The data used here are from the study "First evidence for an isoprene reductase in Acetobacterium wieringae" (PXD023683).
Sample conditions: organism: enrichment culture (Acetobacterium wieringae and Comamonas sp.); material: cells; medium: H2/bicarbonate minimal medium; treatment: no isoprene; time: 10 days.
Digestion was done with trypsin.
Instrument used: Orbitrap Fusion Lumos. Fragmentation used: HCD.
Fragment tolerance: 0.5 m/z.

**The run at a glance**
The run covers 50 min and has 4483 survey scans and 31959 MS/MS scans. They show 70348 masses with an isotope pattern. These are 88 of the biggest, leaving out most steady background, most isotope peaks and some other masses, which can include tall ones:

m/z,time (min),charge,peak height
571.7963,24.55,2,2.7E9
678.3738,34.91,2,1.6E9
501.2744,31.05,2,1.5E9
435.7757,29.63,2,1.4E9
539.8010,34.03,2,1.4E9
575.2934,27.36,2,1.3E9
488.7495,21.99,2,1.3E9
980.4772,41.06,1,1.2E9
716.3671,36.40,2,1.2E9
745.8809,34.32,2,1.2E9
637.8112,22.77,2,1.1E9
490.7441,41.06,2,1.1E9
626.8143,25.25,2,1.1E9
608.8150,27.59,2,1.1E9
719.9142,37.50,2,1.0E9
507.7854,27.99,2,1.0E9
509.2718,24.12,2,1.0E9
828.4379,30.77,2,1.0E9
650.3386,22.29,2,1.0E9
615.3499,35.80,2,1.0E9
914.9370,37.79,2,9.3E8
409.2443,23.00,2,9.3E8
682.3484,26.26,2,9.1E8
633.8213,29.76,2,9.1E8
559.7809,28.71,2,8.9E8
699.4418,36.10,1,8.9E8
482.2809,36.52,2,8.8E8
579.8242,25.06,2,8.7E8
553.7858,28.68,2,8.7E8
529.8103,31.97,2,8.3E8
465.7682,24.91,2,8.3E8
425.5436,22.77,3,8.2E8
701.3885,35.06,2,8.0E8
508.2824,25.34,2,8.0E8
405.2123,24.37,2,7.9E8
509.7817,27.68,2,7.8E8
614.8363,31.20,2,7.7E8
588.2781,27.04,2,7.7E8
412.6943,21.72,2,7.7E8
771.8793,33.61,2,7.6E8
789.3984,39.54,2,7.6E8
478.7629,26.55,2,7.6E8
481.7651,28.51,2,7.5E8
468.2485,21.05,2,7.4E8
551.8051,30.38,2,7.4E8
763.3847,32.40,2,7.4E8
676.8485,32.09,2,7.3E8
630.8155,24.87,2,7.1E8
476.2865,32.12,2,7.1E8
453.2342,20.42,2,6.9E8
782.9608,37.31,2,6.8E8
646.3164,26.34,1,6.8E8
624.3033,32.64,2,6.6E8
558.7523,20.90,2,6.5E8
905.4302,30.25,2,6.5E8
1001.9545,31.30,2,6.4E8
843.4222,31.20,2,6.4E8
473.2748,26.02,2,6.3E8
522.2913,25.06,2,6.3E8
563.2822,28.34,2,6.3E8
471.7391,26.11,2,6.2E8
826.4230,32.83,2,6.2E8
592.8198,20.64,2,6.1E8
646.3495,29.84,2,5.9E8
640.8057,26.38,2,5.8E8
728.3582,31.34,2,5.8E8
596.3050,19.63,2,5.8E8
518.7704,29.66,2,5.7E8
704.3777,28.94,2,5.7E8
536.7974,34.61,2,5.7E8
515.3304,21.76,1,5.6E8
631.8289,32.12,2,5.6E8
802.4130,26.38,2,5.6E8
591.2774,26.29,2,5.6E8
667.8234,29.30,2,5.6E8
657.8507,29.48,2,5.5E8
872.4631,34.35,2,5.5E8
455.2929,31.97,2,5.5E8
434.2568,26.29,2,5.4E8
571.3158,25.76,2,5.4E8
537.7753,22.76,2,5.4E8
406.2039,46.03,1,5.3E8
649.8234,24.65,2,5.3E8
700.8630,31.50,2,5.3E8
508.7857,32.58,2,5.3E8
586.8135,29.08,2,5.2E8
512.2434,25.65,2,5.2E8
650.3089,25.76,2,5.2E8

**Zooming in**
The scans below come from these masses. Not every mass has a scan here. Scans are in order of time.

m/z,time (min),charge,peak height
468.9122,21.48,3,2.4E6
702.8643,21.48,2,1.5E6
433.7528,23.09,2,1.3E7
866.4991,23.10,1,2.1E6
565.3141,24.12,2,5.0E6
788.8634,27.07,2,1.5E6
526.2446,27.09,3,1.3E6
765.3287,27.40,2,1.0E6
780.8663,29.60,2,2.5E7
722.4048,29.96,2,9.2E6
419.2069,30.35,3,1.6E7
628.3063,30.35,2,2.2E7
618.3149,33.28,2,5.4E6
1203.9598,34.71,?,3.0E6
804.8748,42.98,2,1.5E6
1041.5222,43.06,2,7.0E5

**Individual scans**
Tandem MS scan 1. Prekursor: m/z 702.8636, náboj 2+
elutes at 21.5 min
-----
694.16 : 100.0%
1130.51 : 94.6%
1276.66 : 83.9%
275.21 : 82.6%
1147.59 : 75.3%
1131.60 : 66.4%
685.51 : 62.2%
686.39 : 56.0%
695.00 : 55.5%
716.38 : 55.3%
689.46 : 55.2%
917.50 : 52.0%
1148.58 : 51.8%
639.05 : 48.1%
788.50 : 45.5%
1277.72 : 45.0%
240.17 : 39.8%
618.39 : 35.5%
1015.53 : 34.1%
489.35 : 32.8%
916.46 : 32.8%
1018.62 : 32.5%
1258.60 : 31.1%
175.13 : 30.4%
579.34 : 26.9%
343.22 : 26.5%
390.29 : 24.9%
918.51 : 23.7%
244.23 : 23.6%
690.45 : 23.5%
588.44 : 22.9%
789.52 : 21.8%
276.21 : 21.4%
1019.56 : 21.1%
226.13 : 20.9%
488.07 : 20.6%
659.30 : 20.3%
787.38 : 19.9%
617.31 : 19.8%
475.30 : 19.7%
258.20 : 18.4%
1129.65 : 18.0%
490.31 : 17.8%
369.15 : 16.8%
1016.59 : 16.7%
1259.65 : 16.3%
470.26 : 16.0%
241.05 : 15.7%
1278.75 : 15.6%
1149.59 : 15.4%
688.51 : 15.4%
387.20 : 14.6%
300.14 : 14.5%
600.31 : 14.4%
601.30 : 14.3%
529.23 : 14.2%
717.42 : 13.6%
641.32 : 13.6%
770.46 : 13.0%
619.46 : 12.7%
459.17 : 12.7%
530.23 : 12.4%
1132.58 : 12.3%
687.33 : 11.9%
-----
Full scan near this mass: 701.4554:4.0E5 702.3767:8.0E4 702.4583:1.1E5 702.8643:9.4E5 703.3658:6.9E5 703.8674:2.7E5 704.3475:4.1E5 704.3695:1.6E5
Fragment assignments:
240.17 b2-H2O
258.20 b2
275.21 y2
369.15 b3-H2O
387.20 b3
390.29 y3
470.26 b4-H2O
489.35 y4
600.31 b5-NH3
617.31 b5
618.39 y5
619.46 y5 isotope
639.05 y11++
689.46 y6
690.45 y6 isotope
694.16 p-H2O++
716.38 b6
717.42 b6 isotope
770.46 y7-H2O or b7-NH3
787.38 b7
788.50 y7
789.52 y7 isotope
916.46 b8
917.50 y8
918.51 y8 isotope
1015.53 b9
1016.59 b9 isotope
1018.62 y9
1019.56 y9 isotope
1129.65 y10-H2O
1130.51 b10
1131.60 b10 isotope
1147.59 y10
1148.58 y10 isotope
1258.60 b11
1276.66 y11
1277.72 y11 isotope
Putative peptide: KEETEVAEVDKK
Confidence: firm, 99%
Alternative assignments: n/a

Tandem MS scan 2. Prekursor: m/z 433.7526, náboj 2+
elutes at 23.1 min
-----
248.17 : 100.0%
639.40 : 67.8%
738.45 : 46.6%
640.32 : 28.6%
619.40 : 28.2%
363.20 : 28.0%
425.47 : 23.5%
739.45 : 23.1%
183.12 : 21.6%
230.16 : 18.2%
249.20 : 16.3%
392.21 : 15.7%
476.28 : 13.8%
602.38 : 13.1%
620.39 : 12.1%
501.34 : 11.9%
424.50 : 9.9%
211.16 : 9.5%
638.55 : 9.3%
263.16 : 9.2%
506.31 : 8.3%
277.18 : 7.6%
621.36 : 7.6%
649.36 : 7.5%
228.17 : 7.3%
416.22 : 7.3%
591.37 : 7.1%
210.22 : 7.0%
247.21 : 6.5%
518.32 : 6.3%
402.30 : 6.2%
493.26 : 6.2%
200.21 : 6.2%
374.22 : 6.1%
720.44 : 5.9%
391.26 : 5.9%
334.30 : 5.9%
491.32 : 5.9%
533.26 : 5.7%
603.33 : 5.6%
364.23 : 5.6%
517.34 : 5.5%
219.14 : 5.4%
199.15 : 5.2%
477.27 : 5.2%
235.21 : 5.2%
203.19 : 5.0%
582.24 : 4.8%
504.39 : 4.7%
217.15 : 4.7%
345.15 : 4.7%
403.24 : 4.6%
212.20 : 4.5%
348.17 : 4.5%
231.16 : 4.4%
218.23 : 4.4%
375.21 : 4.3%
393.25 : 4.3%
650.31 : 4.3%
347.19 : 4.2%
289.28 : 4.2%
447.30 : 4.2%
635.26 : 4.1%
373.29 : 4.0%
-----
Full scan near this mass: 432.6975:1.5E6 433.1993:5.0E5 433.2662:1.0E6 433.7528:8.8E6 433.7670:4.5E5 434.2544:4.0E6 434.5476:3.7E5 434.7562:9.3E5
Fragment assignments:
200.21 a2
210.22 b2-H2O
211.16 b2-NH3
228.17 b2
230.16 y2-H2O
248.17 y2
345.15 y3-H2O
363.20 y3
364.23 y3 isotope
373.29 b3-H2O
374.22 b3-NH3
391.26 b3
476.28 y4
477.27 y4 isotope
504.39 b4
591.37 a5
602.38 b5-NH3
603.33 b5-NH3 isotope
619.40 b5
620.39 b5 isotope
639.40 y5
640.32 y5 isotope
738.45 y6
739.45 y6 isotope
Putative peptide: KVYIDTK
Confidence: firm, 99%
Alternative assignments: n/a

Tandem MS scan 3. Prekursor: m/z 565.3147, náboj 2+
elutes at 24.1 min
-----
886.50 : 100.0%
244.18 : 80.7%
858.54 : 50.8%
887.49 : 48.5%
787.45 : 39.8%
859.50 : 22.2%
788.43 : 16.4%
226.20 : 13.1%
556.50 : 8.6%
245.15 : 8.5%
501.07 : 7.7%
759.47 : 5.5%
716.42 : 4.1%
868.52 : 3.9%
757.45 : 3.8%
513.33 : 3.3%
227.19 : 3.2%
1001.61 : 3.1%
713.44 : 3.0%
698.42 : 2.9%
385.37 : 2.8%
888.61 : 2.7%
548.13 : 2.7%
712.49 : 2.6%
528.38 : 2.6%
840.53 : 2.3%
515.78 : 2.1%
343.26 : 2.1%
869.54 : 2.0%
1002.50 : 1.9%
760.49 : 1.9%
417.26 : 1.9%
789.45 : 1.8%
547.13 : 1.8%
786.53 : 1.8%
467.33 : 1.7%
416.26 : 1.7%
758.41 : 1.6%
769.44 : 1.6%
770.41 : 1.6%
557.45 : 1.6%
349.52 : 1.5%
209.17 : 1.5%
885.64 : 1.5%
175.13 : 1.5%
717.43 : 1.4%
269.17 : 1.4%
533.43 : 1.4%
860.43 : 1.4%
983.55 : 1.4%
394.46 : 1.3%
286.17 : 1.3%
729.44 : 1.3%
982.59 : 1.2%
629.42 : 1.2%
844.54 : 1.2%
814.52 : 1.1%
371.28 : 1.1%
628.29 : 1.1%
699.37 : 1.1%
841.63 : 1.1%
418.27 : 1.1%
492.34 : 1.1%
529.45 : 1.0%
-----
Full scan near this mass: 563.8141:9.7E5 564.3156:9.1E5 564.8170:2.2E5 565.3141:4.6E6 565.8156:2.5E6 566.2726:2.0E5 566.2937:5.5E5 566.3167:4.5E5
Fragment assignments:
226.20 y2-H2O
244.18 y2
343.26 y3
501.07 y9++
528.38 b4
529.45 b4 isotope
556.50 p-H2O++
698.42 b6-H2O
713.44 y7-H2O
716.42 b6
717.43 b6 isotope
759.47 a7
787.45 b7
788.43 b7 isotope
858.54 a8
868.52 b8-H2O
886.50 b8
887.49 b8 isotope
Putative peptide: ERLETSAVPK
Confidence: firm, 99%
Alternative assignments: n/a

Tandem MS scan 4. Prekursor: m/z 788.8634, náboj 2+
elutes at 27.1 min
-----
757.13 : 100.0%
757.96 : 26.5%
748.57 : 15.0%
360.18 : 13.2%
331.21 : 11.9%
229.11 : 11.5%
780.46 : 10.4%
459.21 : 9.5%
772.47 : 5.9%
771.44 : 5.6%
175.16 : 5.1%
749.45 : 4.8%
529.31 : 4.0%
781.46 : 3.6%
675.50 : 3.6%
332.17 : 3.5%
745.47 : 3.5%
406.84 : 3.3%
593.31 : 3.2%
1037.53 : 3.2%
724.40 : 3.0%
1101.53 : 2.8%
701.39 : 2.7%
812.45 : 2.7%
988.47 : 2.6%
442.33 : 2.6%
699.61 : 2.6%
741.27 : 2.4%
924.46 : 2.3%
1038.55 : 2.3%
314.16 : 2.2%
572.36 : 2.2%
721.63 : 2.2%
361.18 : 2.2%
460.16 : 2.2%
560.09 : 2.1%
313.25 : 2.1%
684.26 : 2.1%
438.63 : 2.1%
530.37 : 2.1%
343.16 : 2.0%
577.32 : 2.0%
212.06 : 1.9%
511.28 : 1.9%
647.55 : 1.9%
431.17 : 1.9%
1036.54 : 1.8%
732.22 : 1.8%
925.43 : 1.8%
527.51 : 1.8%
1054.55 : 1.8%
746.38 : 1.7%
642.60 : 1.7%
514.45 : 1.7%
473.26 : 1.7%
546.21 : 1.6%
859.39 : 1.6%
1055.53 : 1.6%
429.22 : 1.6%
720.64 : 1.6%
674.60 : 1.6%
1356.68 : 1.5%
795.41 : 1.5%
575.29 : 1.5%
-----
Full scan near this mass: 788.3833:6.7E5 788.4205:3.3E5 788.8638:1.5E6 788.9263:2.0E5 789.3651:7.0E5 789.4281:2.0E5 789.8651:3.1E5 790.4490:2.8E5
Fragment assignments:
175.16 y1
212.06 b2-NH3
229.11 b2
313.25 y2-H2O
314.16 y2-NH3
331.21 y2
343.16 b3-NH3
360.18 b3
361.18 b3 isotope
442.33 b4-NH3
459.21 b4
460.16 b4 isotope
572.36 b5
593.31 y4
684.26 b6-NH3
701.39 b6
772.47 b7
988.47 y8-NH3
1101.53 y9-NH3
Putative peptide: NNMVIEAPDM(+15.99)DRR
Confidence: firm, 99%
Alternative assignments: n/a

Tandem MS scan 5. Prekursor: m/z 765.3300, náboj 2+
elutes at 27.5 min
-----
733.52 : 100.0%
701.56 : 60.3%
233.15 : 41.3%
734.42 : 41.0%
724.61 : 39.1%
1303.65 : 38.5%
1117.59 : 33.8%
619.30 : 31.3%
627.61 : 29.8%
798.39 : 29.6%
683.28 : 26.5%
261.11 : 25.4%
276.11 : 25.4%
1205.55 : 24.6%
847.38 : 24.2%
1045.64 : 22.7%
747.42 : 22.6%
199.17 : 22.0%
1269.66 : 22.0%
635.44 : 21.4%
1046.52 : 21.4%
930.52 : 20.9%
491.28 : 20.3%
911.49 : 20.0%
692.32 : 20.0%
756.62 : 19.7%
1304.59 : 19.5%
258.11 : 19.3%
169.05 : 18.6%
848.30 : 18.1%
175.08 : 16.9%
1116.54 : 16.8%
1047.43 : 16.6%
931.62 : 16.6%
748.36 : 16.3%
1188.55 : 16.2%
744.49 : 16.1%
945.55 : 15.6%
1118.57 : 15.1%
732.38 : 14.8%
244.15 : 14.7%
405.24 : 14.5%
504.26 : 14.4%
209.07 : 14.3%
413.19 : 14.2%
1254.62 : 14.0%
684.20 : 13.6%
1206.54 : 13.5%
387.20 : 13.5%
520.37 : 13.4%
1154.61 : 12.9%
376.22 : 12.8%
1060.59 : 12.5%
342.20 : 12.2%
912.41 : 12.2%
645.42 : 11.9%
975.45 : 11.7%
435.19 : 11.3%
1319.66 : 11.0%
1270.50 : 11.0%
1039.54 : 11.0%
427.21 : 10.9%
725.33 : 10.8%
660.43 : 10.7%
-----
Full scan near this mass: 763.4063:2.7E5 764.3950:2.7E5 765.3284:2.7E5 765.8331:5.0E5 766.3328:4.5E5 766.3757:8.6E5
Fragment assignments:
233.15 a2
258.11 y2-H2O
261.11 b2
276.11 y2
376.22 b3
387.20 y3-H2O
405.24 y3
491.28 b4
520.37 y8++
619.30 b5
635.44 y10++
683.28 y5
684.20 y5 isotope
732.38 b6
756.62 p-H2O++
798.39 y6
847.38 b7
911.49 y7
912.41 y7 isotope
1039.54 y8
1154.61 y9
1254.62 b10
1269.66 y10
1270.50 y10 isotope
Putative peptide: M(+15.99)LDDKLDM(+15.99)MEEK
Confidence: tentative, 60%
Alternative assignments: M(+15.99)LDDKLDMM(+15.99)EEK (tentative, 40%)
These differ only in where the modification sits.

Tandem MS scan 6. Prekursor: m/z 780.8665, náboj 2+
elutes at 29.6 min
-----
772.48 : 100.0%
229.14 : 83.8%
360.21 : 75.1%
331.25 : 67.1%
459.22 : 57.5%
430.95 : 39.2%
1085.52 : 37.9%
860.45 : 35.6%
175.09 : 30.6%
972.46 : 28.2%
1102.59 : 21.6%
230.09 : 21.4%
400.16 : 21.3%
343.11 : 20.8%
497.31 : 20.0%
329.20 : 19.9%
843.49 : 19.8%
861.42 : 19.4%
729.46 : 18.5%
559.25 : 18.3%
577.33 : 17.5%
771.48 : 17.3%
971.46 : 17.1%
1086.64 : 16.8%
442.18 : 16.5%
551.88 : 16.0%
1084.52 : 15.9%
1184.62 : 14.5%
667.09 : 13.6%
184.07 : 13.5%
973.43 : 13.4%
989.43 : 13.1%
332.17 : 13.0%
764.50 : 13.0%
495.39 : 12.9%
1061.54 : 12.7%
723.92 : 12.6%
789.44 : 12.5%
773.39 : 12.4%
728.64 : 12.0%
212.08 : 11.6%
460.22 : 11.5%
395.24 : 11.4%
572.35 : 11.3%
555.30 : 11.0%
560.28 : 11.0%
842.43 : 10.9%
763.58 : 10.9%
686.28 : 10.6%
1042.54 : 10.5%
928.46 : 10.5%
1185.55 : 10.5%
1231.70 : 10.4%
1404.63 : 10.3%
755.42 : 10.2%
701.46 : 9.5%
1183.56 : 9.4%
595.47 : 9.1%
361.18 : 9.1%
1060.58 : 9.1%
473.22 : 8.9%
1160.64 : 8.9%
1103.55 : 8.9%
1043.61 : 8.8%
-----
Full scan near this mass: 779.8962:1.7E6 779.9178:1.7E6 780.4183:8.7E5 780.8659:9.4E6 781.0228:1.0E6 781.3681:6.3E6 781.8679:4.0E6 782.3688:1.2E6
Against scan 4, the neutral mass is about 15.99 Da lighter. Recurring here: scan 4's b2, b3, b4, b5, b6, y1 and y2. Shifted by that mass: scan 4's y4 to 577.33.
Fragment assignments:
175.09 y1
212.08 b2-NH3
229.14 b2
331.25 y2
343.11 b3-NH3
360.21 b3
361.18 b3 isotope
395.24 y6++
430.95 y7++
442.18 b4-NH3
459.22 b4
460.22 b4 isotope
495.39 y8++
551.88 y9++
555.30 b5-NH3
572.35 b5
577.33 y4
667.09 y11++
701.46 b6
723.92 y12++
755.42 b7-NH3
789.44 y6
842.43 y7-H2O
860.45 y7
861.42 y7 isotope
971.46 y8-H2O
972.46 y8-NH3
973.43 y8-NH3 isotope
989.43 y8
1084.52 y9-H2O
1085.52 y9-NH3
1086.64 y9-NH3 isotope
1102.59 y9
1103.55 y9 isotope
1184.62 y10-NH3
1185.55 y10-NH3 isotope
Putative peptide: NNMVIEAPDMDRR
Confidence: firm, 99%
Alternative assignments: n/a

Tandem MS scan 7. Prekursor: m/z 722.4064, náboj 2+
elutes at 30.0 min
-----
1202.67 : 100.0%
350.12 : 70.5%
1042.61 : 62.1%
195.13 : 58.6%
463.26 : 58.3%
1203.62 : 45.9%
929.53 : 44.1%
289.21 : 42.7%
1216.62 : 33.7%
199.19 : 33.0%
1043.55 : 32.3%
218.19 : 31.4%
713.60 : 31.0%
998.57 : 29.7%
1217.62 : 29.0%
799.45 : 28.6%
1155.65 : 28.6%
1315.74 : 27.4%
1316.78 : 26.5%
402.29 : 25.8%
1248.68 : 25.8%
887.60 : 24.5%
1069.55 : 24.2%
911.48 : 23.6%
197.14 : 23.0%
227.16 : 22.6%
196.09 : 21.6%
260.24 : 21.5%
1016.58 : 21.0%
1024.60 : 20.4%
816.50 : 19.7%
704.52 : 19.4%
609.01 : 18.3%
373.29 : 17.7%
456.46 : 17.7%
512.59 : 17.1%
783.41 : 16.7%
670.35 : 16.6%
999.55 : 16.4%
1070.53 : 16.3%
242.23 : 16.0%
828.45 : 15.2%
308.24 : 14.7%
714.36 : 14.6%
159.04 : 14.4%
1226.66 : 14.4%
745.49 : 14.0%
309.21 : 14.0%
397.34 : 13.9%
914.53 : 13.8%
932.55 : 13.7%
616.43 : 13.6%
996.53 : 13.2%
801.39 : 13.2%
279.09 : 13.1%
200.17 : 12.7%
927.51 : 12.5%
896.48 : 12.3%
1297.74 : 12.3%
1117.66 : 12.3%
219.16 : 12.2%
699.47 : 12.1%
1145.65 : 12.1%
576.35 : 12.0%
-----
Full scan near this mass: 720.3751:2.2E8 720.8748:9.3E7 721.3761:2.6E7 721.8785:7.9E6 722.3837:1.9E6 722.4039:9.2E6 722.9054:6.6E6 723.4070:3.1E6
Fragment assignments:
218.19 y2
242.23 b2
289.21 y3
373.29 y7++
402.29 y4
616.43 y6
699.47 b7
713.60 p-H2O++
745.49 y7
799.45 y8-NH3
816.50 y8
828.45 b8
887.60 y9
911.48 b9-H2O
929.53 b9
998.57 y10-H2O
1016.58 y10
1024.60 b10-H2O
1042.61 b10
1043.55 b10 isotope
1145.65 y11
1155.65 b11
1202.67 y12
1203.62 y12 isotope
1226.66 b12
1297.74 b13
1315.74 y13
1316.78 y13 isotope
Putative peptide: KIGEEAAETIIAAK
Confidence: firm, 99%
Alternative assignments: n/a

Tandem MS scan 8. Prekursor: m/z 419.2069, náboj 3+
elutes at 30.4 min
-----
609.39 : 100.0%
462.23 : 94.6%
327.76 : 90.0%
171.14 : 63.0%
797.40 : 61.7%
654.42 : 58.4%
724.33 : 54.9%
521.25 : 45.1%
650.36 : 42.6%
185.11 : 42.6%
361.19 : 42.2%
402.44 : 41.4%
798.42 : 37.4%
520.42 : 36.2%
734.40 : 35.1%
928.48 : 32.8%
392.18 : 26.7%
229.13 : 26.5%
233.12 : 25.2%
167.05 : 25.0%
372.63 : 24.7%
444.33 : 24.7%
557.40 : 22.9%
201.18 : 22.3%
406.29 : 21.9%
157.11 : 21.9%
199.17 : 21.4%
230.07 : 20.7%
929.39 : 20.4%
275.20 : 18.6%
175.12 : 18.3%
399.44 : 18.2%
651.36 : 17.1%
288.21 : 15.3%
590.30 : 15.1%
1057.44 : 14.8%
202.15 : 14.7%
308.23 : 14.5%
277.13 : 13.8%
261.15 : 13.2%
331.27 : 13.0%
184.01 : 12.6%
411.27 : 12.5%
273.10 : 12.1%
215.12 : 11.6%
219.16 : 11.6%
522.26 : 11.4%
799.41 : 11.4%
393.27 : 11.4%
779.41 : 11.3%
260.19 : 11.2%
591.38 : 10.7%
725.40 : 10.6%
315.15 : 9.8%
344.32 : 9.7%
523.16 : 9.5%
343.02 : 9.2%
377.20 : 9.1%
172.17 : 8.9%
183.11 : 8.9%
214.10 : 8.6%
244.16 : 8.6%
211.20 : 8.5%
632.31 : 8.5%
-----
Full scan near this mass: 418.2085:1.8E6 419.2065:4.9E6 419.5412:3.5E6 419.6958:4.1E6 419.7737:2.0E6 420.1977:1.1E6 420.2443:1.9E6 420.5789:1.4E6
Fragment assignments:
171.14 a2
199.17 b2
275.20 y2
399.44 y6++
406.29 y3
521.25 y4
522.26 y4 isotope
650.36 y5
651.36 y5 isotope
779.41 y6-H2O
797.40 y6
798.42 y6 isotope
928.48 y7
929.39 y7 isotope
1057.44 y8
Putative peptide: VVEMFEDMKK
Confidence: firm, 99%
Alternative assignments: n/a

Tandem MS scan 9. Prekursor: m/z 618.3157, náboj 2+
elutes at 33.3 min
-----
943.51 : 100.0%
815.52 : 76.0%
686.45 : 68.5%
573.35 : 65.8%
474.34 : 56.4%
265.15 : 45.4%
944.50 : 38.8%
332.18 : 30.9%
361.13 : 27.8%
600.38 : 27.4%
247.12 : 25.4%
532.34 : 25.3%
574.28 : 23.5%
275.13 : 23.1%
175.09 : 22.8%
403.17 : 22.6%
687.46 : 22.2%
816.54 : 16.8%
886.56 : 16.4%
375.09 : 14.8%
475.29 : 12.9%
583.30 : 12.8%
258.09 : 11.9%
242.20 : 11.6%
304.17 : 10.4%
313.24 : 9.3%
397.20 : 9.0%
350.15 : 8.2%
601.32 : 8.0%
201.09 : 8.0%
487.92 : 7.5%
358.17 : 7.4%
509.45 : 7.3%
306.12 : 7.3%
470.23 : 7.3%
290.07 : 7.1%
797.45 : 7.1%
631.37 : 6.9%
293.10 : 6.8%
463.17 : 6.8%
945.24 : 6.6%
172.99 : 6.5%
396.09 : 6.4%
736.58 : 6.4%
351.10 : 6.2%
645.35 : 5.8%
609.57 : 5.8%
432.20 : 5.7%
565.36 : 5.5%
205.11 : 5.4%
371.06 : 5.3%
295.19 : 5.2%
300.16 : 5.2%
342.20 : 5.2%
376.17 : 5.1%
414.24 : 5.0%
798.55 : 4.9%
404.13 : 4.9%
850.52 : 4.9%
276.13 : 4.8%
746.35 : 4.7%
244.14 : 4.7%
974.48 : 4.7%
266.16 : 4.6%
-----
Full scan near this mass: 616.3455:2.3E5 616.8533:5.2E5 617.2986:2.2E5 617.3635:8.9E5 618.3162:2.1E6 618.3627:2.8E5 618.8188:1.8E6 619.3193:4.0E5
Fragment assignments:
175.09 y1
265.15 a2
275.13 b2-H2O
290.07 y2
293.10 b2
332.18 b3-H2O
350.15 b3
361.13 y3
403.17 b4-H2O
474.34 y4
475.29 y4 isotope
573.35 y5
574.28 y5 isotope
645.35 b6-H2O
686.45 y6
687.46 y6 isotope
797.45 y7-H2O
815.52 y7
816.54 y7 isotope
886.56 y8
943.51 y9
944.50 y9 isotope
Putative peptide: EYGAELVLADR
Confidence: firm, 99%
Alternative assignments: n/a

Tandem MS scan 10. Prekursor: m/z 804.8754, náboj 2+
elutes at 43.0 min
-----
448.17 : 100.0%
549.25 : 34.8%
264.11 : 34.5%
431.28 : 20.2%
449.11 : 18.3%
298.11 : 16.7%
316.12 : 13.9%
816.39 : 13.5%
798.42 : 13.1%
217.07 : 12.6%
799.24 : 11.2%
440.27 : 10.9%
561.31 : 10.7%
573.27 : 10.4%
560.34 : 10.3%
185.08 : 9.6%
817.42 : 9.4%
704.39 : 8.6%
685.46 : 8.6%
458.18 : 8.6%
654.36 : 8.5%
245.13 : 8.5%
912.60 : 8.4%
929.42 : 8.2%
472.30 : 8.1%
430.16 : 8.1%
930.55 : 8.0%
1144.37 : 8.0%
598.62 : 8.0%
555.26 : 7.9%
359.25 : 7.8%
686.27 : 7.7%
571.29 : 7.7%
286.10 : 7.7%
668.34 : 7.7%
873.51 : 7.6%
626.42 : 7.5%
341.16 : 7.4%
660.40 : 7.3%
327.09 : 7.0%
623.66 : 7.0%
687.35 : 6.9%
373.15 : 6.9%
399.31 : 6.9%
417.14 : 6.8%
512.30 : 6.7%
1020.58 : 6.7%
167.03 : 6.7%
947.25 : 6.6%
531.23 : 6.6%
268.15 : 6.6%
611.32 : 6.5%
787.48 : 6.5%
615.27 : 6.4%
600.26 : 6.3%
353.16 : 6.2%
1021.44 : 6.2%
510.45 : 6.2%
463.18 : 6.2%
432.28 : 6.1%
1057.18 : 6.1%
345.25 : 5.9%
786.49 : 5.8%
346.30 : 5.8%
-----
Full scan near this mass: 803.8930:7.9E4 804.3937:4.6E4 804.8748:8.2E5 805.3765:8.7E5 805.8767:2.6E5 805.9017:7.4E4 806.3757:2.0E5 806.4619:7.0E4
Fragment assignments:
217.07 b2
264.11 y2
327.09 b4-H2O
345.25 b4
430.16 y4-H2O or a5
440.27 b5-H2O
448.17 y4
449.11 y4 isotope
458.18 b5
531.23 y5-H2O
549.25 y5
561.31 a6
571.29 b6-H2O
798.42 b8-H2O
816.39 b8
929.42 b9-H2O
1020.58 y9
Putative peptide: SEAGLMNLMLTPSMN
Confidence: firm, 99%
Alternative assignments: n/a

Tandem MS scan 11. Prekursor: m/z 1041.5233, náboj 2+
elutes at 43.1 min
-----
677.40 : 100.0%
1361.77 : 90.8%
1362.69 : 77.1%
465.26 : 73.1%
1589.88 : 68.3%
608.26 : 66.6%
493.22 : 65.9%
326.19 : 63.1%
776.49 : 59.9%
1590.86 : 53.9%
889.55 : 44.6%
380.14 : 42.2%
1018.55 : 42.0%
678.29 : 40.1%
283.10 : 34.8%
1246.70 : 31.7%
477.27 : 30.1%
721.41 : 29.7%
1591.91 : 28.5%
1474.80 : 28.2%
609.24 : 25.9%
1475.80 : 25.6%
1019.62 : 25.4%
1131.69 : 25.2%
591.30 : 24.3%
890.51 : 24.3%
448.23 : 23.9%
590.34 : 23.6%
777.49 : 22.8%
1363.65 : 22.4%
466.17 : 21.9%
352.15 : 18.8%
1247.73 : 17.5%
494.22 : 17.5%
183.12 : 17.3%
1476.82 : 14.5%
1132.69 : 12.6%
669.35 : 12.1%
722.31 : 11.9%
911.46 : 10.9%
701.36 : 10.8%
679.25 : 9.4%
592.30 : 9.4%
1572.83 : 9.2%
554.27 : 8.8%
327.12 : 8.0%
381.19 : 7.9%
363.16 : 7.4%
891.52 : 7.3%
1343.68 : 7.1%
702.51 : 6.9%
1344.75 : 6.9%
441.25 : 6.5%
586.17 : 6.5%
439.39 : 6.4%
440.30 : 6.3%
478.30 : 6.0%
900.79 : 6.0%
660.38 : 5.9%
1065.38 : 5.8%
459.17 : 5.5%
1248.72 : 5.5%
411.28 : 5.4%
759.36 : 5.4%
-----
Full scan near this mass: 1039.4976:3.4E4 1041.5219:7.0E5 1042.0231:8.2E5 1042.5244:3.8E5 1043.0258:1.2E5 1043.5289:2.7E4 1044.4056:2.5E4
Fragment assignments:
283.10 b3
352.15 a4
380.14 b4
381.19 b4 isotope
459.17 y4-H2O
465.26 a5
477.27 y4
478.30 y4 isotope
493.22 b5
494.22 b5 isotope
590.34 y5 or b6-H2O
591.30 b6-NH3
592.30 b6-NH3 isotope
608.26 b6
609.24 b6 isotope
660.38 y6-NH3
677.40 y6
678.29 y6 isotope
721.41 b7
722.31 b7 isotope
759.36 y7-NH3
776.49 y7
777.49 y7 isotope
889.55 y8
890.51 y8 isotope
900.79 y16++
1018.55 y9
1019.62 y9 isotope
1131.69 y10
1132.69 y10 isotope
1246.70 y11
1247.73 y11 isotope
1343.68 y12-H2O
1361.77 y12
1362.69 y12 isotope
1474.80 y13
1475.80 y13 isotope
1572.83 y14-NH3
1589.88 y14
1590.86 y14 isotope
Putative peptide: (-17.03)-QGNPIDIDDLEIVSLNTSR
Confidence: firm, 99%
Alternative assignments: n/a

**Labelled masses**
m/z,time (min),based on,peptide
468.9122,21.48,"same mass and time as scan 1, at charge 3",KEETEVAEVDKK
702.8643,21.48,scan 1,KEETEVAEVDKK
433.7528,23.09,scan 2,KVYIDTK
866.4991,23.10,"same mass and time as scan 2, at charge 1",KVYIDTK
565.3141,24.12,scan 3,ERLETSAVPK
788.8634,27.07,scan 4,NNMVIEAPDM(+15.99)DRR
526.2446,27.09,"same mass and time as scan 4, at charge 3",NNMVIEAPDM(+15.99)DRR
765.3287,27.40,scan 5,M(+15.99)LDDKLDM(+15.99)MEEK (site uncertain)
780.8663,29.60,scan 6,NNMVIEAPDMDRR
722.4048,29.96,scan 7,KIGEEAAETIIAAK
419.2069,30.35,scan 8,VVEMFEDMKK
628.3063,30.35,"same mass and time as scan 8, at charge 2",VVEMFEDMKK
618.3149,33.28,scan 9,EYGAELVLADR
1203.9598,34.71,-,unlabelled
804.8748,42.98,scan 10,SEAGLMNLMLTPSMN
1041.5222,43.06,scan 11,(-17.03)-QGNPIDIDDLEIVSLNTSR